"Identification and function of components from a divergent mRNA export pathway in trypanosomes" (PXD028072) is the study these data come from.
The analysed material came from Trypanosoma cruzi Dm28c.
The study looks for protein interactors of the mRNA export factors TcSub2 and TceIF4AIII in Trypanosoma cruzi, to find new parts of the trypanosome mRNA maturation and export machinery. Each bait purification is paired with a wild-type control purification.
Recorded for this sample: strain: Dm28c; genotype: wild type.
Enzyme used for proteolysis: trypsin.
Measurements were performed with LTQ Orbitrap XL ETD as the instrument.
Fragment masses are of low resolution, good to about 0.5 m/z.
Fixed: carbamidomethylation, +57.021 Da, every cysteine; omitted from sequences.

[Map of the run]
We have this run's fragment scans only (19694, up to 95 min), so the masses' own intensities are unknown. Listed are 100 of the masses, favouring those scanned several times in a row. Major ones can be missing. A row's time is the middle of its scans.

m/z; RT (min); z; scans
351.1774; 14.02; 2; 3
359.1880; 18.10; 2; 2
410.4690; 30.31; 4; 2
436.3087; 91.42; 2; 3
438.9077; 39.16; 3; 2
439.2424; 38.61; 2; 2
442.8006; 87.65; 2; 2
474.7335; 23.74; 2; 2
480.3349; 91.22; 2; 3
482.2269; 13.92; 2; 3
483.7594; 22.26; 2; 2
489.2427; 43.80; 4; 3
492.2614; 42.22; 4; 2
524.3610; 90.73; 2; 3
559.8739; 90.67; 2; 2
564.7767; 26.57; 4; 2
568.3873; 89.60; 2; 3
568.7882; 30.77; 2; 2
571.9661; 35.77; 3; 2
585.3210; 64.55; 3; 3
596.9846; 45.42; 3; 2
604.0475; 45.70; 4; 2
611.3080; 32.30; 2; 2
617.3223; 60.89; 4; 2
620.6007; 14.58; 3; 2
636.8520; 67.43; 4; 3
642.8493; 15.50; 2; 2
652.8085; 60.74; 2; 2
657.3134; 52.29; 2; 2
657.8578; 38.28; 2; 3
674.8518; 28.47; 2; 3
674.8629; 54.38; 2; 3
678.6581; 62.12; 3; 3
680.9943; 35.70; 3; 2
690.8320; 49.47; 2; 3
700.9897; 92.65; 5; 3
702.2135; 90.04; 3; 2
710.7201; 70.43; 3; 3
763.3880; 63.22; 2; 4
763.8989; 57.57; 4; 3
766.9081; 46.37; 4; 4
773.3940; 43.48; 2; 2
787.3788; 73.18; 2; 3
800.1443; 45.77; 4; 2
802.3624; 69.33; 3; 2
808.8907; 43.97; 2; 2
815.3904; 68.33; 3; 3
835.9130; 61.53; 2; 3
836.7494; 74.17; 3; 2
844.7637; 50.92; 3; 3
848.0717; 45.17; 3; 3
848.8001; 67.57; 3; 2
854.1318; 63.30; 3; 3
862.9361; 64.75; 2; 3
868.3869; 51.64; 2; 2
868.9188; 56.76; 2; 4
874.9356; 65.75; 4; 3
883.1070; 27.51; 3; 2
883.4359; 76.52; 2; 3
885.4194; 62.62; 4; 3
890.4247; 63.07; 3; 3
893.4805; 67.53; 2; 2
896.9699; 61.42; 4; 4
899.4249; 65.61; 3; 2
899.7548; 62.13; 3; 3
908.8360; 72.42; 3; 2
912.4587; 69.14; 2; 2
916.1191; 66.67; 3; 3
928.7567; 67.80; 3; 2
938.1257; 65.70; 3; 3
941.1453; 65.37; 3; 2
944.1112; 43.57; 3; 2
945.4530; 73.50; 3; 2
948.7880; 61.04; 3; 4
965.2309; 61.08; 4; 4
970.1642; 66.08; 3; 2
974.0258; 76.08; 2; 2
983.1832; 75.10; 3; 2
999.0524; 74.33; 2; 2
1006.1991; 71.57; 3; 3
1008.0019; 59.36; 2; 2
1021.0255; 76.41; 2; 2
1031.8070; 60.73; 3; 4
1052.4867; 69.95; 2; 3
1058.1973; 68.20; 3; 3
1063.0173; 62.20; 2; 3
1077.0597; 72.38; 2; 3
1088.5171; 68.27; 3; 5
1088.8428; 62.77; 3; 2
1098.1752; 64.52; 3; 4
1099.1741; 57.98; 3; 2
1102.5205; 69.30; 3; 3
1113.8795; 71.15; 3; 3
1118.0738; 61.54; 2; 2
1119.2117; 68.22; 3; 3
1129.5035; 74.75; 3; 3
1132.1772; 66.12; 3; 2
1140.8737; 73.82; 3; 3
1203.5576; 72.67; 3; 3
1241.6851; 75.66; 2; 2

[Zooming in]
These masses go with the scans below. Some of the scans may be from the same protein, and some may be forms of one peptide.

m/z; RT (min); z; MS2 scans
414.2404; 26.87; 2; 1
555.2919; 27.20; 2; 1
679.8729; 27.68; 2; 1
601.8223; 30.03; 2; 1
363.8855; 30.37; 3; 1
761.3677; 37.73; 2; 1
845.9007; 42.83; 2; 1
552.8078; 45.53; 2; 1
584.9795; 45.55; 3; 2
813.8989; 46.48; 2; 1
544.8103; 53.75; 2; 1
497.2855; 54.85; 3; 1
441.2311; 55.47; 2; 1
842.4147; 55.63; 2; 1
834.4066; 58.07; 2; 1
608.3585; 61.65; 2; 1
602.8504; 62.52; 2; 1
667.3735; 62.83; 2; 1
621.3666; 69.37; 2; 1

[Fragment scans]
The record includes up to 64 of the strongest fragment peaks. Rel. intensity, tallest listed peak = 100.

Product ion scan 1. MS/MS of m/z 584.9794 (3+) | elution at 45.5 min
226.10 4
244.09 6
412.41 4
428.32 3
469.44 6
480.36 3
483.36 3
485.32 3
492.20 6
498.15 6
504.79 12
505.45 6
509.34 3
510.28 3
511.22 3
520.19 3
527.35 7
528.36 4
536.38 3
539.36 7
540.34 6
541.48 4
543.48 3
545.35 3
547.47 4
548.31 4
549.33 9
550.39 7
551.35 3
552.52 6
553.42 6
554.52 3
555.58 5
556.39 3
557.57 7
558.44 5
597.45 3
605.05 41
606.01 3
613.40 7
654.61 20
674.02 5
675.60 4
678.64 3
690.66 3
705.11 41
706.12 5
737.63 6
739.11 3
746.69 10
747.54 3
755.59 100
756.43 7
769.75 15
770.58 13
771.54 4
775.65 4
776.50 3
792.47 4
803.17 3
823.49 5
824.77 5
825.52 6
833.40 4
Peaks accounted for: 613.40 y5, 823.49 y7, 504.79 y9^2+, 605.05 y11^2+, 654.61 y12^2+, 705.11 y13^2+, 755.59 y14^2+, 244.09 b2, 545.35 b5, 746.69 y14-H2O^2+
Proposed peptides: {"NETTVSIANPLHSTLR": "very high, 99%"}

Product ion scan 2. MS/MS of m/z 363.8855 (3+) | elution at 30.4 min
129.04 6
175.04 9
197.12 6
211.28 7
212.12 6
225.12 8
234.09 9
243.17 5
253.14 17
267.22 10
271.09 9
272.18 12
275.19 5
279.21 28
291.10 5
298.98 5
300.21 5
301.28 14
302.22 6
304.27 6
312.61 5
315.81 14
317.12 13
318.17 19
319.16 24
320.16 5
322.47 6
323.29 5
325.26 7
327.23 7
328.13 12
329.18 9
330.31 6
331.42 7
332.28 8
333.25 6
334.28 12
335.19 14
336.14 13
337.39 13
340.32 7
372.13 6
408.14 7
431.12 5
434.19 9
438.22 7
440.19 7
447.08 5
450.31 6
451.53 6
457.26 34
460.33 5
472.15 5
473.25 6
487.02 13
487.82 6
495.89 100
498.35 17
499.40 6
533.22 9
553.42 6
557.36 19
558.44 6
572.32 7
Peaks accounted for: 234.09 y2, 460.33 y4, 557.36 y5, 279.21 y5^2+, 495.89 y9^2+, 197.12 b2, 533.22 b5, 267.22 b5^2+, 315.81 b6^2+, 334.28 b3 or y6-H2O^2+, 558.44 y5 13C
Proposed peptides: {"VPHAQPLISK": "very high, 99%"}

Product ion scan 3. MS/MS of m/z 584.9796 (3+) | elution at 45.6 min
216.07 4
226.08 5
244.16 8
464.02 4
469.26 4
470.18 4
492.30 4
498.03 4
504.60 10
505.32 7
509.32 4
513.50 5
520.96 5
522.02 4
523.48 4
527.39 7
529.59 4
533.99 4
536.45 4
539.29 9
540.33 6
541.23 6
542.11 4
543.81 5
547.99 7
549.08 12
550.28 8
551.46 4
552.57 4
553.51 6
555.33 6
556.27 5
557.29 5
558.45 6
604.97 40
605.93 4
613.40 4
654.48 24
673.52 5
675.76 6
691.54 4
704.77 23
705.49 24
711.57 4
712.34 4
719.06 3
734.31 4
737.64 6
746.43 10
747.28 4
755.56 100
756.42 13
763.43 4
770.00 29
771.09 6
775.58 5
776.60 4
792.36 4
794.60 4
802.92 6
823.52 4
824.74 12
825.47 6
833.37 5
The same precursor as scan 1 and at about the same time. Shared peaks include that scan's b2, y5, y7, y11^2+, y12^2+, y13^2+ and y14^2+.
Peaks accounted for: 613.40 y5, 823.52 y7, 604.97 y11^2+, 654.48 y12^2+, 704.77 y13^2+, 755.56 y14^2+, 244.16 b2, 746.43 y14-H2O^2+, 216.07 a2
Proposed peptides: {"NETTVSIANPLHSTLR": "very high, 99%"}

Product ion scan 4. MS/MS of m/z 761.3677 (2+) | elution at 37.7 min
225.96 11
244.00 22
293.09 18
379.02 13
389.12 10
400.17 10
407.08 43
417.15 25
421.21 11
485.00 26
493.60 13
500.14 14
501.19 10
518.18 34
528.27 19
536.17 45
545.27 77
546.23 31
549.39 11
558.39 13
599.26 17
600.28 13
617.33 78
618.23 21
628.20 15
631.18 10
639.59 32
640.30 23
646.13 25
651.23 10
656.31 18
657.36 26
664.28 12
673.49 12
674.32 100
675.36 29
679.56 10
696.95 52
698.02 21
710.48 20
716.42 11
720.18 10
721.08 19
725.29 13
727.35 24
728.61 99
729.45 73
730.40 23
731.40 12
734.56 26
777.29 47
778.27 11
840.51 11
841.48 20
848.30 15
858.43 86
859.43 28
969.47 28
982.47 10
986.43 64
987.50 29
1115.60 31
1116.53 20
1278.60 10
Peaks accounted for: -
Proposed peptides: no reliable match

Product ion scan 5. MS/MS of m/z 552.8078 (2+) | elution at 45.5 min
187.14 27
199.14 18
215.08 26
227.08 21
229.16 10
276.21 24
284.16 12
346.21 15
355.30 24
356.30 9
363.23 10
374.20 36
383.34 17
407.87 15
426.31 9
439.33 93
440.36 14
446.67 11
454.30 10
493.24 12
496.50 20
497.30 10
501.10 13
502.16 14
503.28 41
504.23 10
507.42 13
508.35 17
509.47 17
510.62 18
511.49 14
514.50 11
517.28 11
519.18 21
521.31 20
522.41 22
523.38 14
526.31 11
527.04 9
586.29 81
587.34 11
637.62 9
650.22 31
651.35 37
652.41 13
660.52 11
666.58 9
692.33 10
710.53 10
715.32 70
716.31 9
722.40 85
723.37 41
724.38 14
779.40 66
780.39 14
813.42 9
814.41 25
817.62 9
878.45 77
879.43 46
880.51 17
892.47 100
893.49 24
Peaks accounted for: 522.41 y4, 651.35 y5, 722.40 y6, 878.45 y8, 496.50 y9^2+, 227.08 b2, 284.16 b3, 383.34 b4, 454.30 b5, 199.14 a2, 355.30 a4, 652.41 y5 13C, 723.37 y6 13C, 879.43 y8 13C
Proposed peptides: {"LLGVAEM(ox)SLR": "very high, 99%"}

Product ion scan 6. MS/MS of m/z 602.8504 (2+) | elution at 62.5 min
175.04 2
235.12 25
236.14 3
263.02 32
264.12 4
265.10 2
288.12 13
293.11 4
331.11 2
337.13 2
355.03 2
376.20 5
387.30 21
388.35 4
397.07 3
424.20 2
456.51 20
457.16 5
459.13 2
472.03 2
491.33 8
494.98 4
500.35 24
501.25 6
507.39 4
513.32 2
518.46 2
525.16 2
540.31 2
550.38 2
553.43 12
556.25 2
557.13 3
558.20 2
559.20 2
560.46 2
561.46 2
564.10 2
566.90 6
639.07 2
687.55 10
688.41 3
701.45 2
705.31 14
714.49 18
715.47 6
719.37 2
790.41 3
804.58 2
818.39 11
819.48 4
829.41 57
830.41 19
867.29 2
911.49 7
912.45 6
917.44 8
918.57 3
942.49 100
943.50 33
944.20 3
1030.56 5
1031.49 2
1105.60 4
Peaks accounted for: 175.04 y1, 288.12 y2, 387.30 y3, 500.35 y4, 714.49 y6, 829.41 y7, 942.49 y8, 1105.60 y9, 553.43 y9^2+, 263.02 b2, 376.20 b3, 491.33 b4, 705.31 b6, 818.39 b7, 917.44 b8, 1030.56 b9, 235.12 a2, 790.41 a7, 388.35 y3 13C, 501.25 y4 13C, 715.47 y6 13C, 819.48 b7 13C, 830.41 y7 13C, 918.57 b8 13C, 943.50 y8 13C, 1031.49 b9 13C
Proposed peptides: {"VYLDDVLVLR": "very high, 99%"}

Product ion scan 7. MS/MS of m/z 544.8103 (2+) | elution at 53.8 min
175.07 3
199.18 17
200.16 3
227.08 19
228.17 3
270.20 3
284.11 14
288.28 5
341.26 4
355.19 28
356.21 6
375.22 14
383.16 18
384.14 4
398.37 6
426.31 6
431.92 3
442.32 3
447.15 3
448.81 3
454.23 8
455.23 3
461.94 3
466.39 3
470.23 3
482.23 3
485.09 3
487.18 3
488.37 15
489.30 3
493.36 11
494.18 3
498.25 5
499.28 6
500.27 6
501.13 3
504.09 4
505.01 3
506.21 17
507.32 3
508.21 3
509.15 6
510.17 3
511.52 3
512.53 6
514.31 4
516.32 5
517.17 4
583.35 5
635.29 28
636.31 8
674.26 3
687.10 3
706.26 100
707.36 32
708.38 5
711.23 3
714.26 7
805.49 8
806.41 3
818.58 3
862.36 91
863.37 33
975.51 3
Relative to scan 5, this peptide measures about 16.00 Da lighter. The peaks in common include that scan's b2, b3, b4 and b5. Moved by the same mass, divided by the ion's charge: that scan's y4 to 506.21, y5 to 635.29, y6 to 706.26, y8 to 862.36, y9^2+ to 488.37.
Peaks accounted for: 175.07 y1, 375.22 y3, 506.21 y4, 635.29 y5, 706.26 y6, 805.49 y7, 862.36 y8, 975.51 y9, 488.37 y9^2+, 227.08 b2, 284.11 b3, 383.16 b4, 454.23 b5, 583.35 b6, 714.26 b7, 270.20 y2-H2O, 199.18 a2, 355.19 a4, 384.14 b4 13C, 455.23 b5 13C, 507.32 y4 13C, 636.31 y5 13C, 707.36 y6 13C, 806.41 y7 13C, 863.37 y8 13C
Proposed peptides: {"LLGVAEMSLR": "very high, 99%"}

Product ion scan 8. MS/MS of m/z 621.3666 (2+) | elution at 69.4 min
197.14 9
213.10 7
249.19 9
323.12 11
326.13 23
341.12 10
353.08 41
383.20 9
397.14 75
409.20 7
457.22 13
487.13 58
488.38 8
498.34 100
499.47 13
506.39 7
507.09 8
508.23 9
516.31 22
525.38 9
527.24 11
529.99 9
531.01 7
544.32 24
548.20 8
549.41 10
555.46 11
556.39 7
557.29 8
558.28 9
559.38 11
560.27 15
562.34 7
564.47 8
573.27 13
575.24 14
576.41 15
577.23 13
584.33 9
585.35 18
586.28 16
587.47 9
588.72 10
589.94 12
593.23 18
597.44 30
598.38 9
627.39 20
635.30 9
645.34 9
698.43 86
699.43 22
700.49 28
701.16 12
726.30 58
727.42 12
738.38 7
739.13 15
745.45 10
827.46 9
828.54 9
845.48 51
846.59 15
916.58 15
Peaks accounted for: 498.34 y4, 597.44 y5, 698.43 y6, 845.48 y7, 916.58 y8, 197.14 b2, 326.13 b3, 397.14 b4, 544.32 b5, 645.34 b6, 827.46 y7-H2O, 627.39 b6-H2O, 726.30 b7-H2O, 516.31 a5, 499.47 y4 13C, 598.38 y5 13C, 699.43 y6 13C, 727.42 b7-H2O 13C, 846.59 y7 13C
Proposed peptides: {"(+26)-LGEAFTVPILR": "high, 85%"}

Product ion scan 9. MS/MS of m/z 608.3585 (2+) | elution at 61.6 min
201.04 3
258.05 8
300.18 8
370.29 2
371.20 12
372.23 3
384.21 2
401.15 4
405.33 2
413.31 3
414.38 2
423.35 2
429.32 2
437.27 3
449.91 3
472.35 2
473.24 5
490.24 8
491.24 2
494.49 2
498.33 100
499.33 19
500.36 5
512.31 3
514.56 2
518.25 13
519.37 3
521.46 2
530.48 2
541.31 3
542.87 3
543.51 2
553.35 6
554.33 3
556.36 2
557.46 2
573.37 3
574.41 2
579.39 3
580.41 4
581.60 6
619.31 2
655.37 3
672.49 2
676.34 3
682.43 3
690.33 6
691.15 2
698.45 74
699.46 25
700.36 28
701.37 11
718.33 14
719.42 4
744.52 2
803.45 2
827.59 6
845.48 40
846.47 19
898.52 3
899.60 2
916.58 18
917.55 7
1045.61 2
Compared with scan 8, this peptide measures about 26.02 Da lighter. Recurring here: scan 8's y4, y6, y7 and y8. Moved by the same mass: that scan's b3 to 300.18, b4 to 371.20, b5 to 518.25, b6 to 619.31.
Peaks accounted for: 401.15 y3, 498.33 y4, 698.45 y6, 845.48 y7, 423.35 y7^2+, 916.58 y8, 1045.61 y9, 300.18 b3, 371.20 b4, 518.25 b5, 619.31 b6, 718.33 b7, 384.21 y3-NH3, 579.39 y5-H2O, 580.41 y5-NH3, 827.59 y7-H2O, 898.52 y8-H2O, 700.36 b7-H2O, 490.24 a5, 690.33 a7, 372.23 b4 13C, 499.33 y4 13C, 519.37 b5 13C, 699.46 y6 13C, 701.37 b7-H2O 13C, 719.42 b7 13C, 846.47 y7 13C, 917.55 y8 13C
Proposed peptides: {"LGEAFTVPILR": "very high, 99%"}

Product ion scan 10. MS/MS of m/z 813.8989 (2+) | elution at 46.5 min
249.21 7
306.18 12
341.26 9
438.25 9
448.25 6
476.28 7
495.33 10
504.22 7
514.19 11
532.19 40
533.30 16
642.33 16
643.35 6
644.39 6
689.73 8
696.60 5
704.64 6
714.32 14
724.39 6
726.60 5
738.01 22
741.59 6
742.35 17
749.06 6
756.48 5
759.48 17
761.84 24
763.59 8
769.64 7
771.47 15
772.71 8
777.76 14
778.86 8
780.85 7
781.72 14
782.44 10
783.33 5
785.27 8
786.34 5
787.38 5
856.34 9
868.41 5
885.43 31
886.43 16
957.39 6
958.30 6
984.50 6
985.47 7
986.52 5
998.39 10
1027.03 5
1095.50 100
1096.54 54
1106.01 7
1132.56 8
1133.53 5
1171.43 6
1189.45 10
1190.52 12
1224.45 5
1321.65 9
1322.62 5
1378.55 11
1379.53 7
Peaks accounted for: 341.26 y3, 438.25 y4, 495.33 y5, 642.33 y6, 771.47 y7, 885.43 y8, 998.39 y9, 1095.50 y10, 1224.45 y11, 1321.65 y12, 1378.55 y13, 689.73 y13^2+, 249.21 b2, 306.18 b3, 532.19 b5, 742.35 b7, 856.34 b8, 985.47 b9, 1132.56 b10, 1189.45 b11, 868.41 y8-NH3, 514.19 b5-H2O, 724.39 b7-H2O, 1171.43 b11-H2O, 504.22 a5, 714.32 a7, 957.39 a9, 533.30 b5 13C, 643.35 y6 13C, 886.43 y8 13C, 1096.54 y10 13C, 1133.53 b10 13C, 1322.62 y12 13C, 1379.53 y13 13C
Proposed peptides: {"(pyro)-QHGPEPINEFGPPPK": "very high, 99%"}

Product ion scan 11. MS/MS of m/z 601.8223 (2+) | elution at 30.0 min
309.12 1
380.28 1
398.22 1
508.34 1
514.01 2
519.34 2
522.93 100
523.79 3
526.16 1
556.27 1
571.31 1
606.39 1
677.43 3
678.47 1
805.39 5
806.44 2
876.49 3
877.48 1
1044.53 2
Peaks accounted for: 519.34 y5, 677.43 y7, 805.39 y8, 876.49 y9, 522.93 y11^2+, 398.22 b5, 514.01 y11-H2O^2+, 309.12 b4-H2O, 678.47 y7 13C, 806.44 y8 13C, 877.48 y9 13C
Proposed peptides: {"SAPAAQASSVVSK": "very high, 99%"}

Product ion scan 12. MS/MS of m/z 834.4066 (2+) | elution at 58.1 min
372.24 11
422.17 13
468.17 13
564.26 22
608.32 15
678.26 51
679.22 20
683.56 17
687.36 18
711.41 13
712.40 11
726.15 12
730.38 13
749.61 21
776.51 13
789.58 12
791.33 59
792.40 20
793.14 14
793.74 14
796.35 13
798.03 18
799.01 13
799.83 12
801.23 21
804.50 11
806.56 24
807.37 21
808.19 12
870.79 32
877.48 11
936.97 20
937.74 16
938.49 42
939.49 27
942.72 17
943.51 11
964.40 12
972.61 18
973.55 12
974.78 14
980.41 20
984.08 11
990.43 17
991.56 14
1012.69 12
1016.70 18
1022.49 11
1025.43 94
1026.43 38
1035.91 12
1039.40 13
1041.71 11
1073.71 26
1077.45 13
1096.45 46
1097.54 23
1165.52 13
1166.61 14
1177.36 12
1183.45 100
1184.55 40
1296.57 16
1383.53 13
Peaks accounted for: 564.26 y4, 678.26 y5, 791.33 y6, 938.49 y7, 1025.43 y8, 1096.45 y9, 1183.45 y10, 1296.57 y11, 1383.53 y12, 372.24 b4, 730.38 b8, 877.48 b9, 990.43 b10, 1165.52 y10-H2O, 468.17 b5-NH3, 679.22 y5 13C, 792.40 y6 13C, 939.49 y7 13C, 991.56 b10 13C, 1026.43 y8 13C, 1097.54 y9 13C, 1184.55 y10 13C
Proposed peptides: {"GNISISASFLNEEMR": "very high, 99%"}

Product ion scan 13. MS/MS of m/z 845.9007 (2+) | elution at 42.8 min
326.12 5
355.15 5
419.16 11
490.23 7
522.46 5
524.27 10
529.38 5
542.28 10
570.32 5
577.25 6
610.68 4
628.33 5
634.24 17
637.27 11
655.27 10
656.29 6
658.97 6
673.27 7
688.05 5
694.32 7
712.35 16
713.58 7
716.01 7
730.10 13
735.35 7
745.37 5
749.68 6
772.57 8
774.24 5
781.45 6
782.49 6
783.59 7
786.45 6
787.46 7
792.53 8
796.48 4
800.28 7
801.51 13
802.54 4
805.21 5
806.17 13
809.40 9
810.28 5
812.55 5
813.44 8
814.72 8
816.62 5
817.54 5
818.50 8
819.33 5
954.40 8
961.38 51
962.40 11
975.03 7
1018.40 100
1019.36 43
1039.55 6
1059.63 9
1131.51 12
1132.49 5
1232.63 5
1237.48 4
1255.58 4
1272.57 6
Peaks accounted for: 419.16 y3, 490.23 y4, 577.25 y5, 634.24 y6, 735.35 y7, 961.38 y9, 1018.40 y10, 1131.51 y11, 1232.63 y12, 781.45 y15^2+, 673.27 b6, 1272.57 b13, 326.12 b3-H2O, 542.28 b5-H2O, 655.27 b6-H2O, 712.35 b7-H2O, 809.40 b8-H2O, 810.28 b8-H2O 13C, 962.40 y9 13C, 1019.36 y10 13C, 1132.49 y11 13C
Proposed peptides: {"ELTDTLGPETGSAPM(ox)R": "very high, 99%"}

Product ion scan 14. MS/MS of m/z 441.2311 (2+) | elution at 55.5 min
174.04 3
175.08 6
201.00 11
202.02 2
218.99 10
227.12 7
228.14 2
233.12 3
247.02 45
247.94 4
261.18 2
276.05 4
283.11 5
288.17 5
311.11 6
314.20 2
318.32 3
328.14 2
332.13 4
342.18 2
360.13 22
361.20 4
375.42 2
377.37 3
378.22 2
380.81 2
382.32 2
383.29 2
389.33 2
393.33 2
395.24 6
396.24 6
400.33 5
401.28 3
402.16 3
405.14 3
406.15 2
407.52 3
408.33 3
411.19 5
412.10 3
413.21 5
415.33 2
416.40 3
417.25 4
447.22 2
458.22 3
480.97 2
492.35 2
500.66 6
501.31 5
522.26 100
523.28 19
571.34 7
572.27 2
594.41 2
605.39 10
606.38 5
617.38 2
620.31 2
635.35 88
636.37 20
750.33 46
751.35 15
Peaks accounted for: 175.08 y1, 288.17 y2, 522.26 y4, 635.35 y5, 750.33 y6, 247.02 b2, 360.13 b3, 447.22 b4, 417.25 y3-H2O, 617.38 y5-H2O, 218.99 a2, 332.13 a3, 361.20 b3 13C, 523.28 y4 13C, 636.37 y5 13C, 751.35 y6 13C
Proposed peptides: {"MDISFLR": "very high, 99%"}

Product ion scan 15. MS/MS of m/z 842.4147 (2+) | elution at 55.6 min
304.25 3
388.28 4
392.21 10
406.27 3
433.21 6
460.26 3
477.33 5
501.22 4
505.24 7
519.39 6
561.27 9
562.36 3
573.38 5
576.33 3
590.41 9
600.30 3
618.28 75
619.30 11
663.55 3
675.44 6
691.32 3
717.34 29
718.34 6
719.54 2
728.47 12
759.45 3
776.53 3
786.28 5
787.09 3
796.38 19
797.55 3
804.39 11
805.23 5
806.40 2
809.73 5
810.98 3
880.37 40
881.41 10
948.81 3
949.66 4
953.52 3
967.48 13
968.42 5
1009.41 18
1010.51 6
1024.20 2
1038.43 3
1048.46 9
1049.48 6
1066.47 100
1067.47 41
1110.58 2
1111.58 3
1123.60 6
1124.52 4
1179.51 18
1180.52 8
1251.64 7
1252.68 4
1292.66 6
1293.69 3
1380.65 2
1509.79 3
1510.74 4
Peaks accounted for: 304.25 y2, 433.21 y3, 561.27 y4, 618.28 y5, 717.34 y6, 880.37 y7, 1009.41 y8, 1066.47 y9, 1179.51 y10, 1292.66 y11, 728.47 y12^2+, 392.21 b3, 505.24 b4, 675.44 b6, 804.39 b7, 967.48 b8, 1123.60 b10, 1251.64 b11, 1380.65 b12, 1509.79 b13, 477.33 a4, 590.41 y10^2+ or a5, 1048.46 y9-H2O or b9-H2O, 562.36 y4 13C, 619.30 y5 13C, 718.34 y6 13C, 805.23 b7 13C, 881.41 y7 13C, 968.42 b8 13C, 1010.51 y8 13C, 1067.47 y9 13C, 1124.52 b10 13C, 1180.52 y10 13C, 1252.68 b11 13C, 1293.69 y11 13C
Proposed peptides: {"VEYLLGEYVGQEER": "very high, 99%"}

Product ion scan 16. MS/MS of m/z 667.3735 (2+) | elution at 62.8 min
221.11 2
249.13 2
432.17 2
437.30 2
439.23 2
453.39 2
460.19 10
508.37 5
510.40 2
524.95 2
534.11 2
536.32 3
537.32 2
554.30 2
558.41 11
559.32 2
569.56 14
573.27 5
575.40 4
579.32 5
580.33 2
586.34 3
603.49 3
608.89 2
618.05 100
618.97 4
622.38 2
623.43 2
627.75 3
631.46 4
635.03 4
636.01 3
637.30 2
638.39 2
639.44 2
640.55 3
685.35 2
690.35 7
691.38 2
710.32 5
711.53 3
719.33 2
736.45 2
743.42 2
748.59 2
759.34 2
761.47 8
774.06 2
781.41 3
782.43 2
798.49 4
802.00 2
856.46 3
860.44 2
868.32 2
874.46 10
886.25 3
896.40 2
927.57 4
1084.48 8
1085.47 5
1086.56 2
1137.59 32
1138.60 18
Peaks accounted for: 439.23 y3, 586.34 y4, 685.35 y5, 798.49 y6, 927.57 y7, 1137.59 y9, 569.56 y9^2+, 618.05 y10^2+, 536.32 b5, 748.59 b7, 781.41 y6-NH3, 631.46 b6-H2O, 508.37 a5, 1138.60 y9 13C
Proposed peptides: {"VPPLEIVFYEK": "very high, 99%"}

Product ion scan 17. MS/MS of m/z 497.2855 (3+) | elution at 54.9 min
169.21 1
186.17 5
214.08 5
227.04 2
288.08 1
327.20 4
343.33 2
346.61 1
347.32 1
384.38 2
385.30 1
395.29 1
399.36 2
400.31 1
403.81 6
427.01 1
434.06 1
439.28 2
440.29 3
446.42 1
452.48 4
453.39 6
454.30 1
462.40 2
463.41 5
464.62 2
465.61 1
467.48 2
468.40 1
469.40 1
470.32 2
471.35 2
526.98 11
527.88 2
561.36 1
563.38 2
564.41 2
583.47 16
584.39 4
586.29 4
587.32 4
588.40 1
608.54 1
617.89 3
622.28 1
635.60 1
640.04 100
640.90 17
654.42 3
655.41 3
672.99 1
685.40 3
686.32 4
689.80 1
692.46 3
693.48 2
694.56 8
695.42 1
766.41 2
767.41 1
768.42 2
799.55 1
Compared with scan 16, this peptide measures about 156.10 Da heavier. The peaks in common include that scan's y4, y5 and y10^2+. Moved by the same mass: that scan's b5 to 692.46 (b6 here).
Peaks accounted for: 586.29 y4, 685.40 y5, 617.89 y10^2+, 563.38 b5, 692.46 b6
Proposed peptides: {"RVPPLEIVFYEK": "high, 90%"}

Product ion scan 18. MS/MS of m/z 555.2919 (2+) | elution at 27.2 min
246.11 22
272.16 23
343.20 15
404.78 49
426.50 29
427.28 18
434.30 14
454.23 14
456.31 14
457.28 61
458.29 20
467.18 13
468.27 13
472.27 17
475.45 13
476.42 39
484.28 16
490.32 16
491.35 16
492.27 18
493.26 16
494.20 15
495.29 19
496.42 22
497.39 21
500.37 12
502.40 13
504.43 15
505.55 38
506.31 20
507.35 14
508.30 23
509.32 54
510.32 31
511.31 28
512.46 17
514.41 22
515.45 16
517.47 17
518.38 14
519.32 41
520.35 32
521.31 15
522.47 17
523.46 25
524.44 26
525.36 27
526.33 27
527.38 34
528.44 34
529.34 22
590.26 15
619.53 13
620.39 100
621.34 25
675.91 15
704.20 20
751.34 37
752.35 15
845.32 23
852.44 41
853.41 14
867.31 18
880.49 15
Peaks accounted for: 272.16 y2, 457.28 y4, 620.39 y5, 751.34 y6, 852.44 y7, 476.42 y8^2+, 490.32 b5, 472.27 b5-H2O, 458.29 y4 13C, 621.34 y5 13C, 752.35 y6 13C, 853.41 y7 13C
Proposed peptides: {"GTVTMYGKPR": "very high, 99%"}

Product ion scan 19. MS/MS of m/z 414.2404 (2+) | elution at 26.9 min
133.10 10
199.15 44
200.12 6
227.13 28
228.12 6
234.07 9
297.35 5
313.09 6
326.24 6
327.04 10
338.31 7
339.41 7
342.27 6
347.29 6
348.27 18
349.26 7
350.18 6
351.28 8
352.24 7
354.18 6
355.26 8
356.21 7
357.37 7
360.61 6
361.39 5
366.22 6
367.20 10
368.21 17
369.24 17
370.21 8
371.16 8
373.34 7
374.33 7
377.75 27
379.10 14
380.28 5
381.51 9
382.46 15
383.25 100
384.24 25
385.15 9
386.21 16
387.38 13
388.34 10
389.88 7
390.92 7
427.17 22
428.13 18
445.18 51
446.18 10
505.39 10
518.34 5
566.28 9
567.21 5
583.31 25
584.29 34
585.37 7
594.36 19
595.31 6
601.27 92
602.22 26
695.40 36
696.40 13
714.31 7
Peaks accounted for: 133.10 y1, 234.07 y2, 445.18 y4, 601.27 y5, 714.31 y6, 227.13 b2, 383.25 b3, 594.36 b5, 695.40 b6, 427.17 y4-H2O, 583.31 y5-H2O, 584.29 y5-NH3, 366.22 b3-NH3, 199.15 a2, 355.26 a3, 348.27 y3 or b6^2+, 384.24 b3 13C, 446.18 y4 13C, 585.37 y5-NH3 13C, 595.31 b5 13C, 602.22 y5 13C
Proposed peptides: {"LIRPNTN": "very high, 99%"}

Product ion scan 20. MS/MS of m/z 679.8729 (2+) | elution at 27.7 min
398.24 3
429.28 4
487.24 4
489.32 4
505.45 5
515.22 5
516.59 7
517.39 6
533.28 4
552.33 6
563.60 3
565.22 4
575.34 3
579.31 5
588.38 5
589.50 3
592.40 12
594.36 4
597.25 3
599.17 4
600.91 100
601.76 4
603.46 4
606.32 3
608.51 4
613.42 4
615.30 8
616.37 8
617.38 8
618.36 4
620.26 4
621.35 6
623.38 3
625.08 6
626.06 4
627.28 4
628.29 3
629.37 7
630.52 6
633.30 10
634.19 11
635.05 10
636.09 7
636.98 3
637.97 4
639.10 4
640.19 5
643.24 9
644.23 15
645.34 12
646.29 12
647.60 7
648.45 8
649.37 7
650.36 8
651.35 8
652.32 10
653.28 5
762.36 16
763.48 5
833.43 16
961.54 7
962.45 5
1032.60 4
Relative to scan 11, the neutral mass is about 156.10 Da heavier. Shared peaks include scan 11's b5. Moved by the same mass, divided by the ion's charge: that scan's y7 to 833.43 (y8 here), y8 to 961.54 (y9 here), y9 to 1032.60 (y10 here), y11^2+ to 600.91 (y12^2+ here).
Peaks accounted for: 489.32 y4, 588.38 y5, 762.36 y7, 833.43 y8, 961.54 y9, 1032.60 y10, 600.91 y12^2+, 398.24 b5, 597.25 b7, 579.31 b7-H2O, 763.48 y7 13C, 962.45 y9 13C
Proposed peptides: {"SAPAAQASSVVSKR": "very high, 99%"}

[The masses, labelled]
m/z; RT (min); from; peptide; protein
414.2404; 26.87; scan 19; LIRPNTN; C2 domain-containing protein (A0A2V2VNB3)
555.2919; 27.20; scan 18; GTVTMYGKPR; C2 domain-containing protein (A0A2V2VNB3)
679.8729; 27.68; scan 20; SAPAAQASSVVSKR; C2 domain-containing protein (A0A2V2VNB3)
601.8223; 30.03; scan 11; SAPAAQASSVVSK; C2 domain-containing protein (A0A2V2VNB3)
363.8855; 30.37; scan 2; VPHAQPLISK; C2 domain-containing protein (A0A2V2VNB3)
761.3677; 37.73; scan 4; unknown; -
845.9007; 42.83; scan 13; ELTDTLGPETGSAPM(ox)R; C2 domain-containing protein (A0A2V2VNB3)
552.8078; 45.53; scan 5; LLGVAEM(ox)SLR; C2 domain-containing protein (A0A2V2VNB3)
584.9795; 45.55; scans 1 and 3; NETTVSIANPLHSTLR; C2 domain-containing protein (A0A2V2VNB3)
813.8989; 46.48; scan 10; (pyro)-QHGPEPINEFGPPPK; C2 domain-containing protein (A0A2V2VNB3)
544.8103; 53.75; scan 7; LLGVAEMSLR; C2 domain-containing protein (A0A2V2VNB3)
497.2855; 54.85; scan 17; RVPPLEIVFYEK; C2 domain-containing protein (A0A2V2VNB3)
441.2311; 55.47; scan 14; MDISFLR; C2 domain-containing protein (A0A2V2VNB3)
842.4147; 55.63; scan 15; VEYLLGEYVGQEER; C2 domain-containing protein (A0A2V2VNB3)
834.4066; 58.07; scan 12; GNISISASFLNEEMR; C2 domain-containing protein (A0A2V2VNB3)
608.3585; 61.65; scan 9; LGEAFTVPILR; C2 domain-containing protein (A0A2V2VNB3)
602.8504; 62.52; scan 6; VYLDDVLVLR; C2 domain-containing protein (A0A2V2VNB3)
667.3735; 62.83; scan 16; VPPLEIVFYEK; C2 domain-containing protein (A0A2V2VNB3)
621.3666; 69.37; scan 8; (+26)-LGEAFTVPILR; C2 domain-containing protein (A0A2V2VNB3)

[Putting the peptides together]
- Scans 1, 2, 3, 5, 6, 7, 8, 9, 10, 11, 12, 13, 14, 15, 16, 17, 18, 19 and 20: 16 peptides of C2 domain-containing protein (C4B63_14g167, A0A2V2VNB3). These scans cover residues 641-654, 658-673, 692-701, 719-734, 748-757, 795-804, 831-840, 885-899, 921-927, 934-959, 991-1001, 1105-1119 and 1179-1185 of its 1185 residues.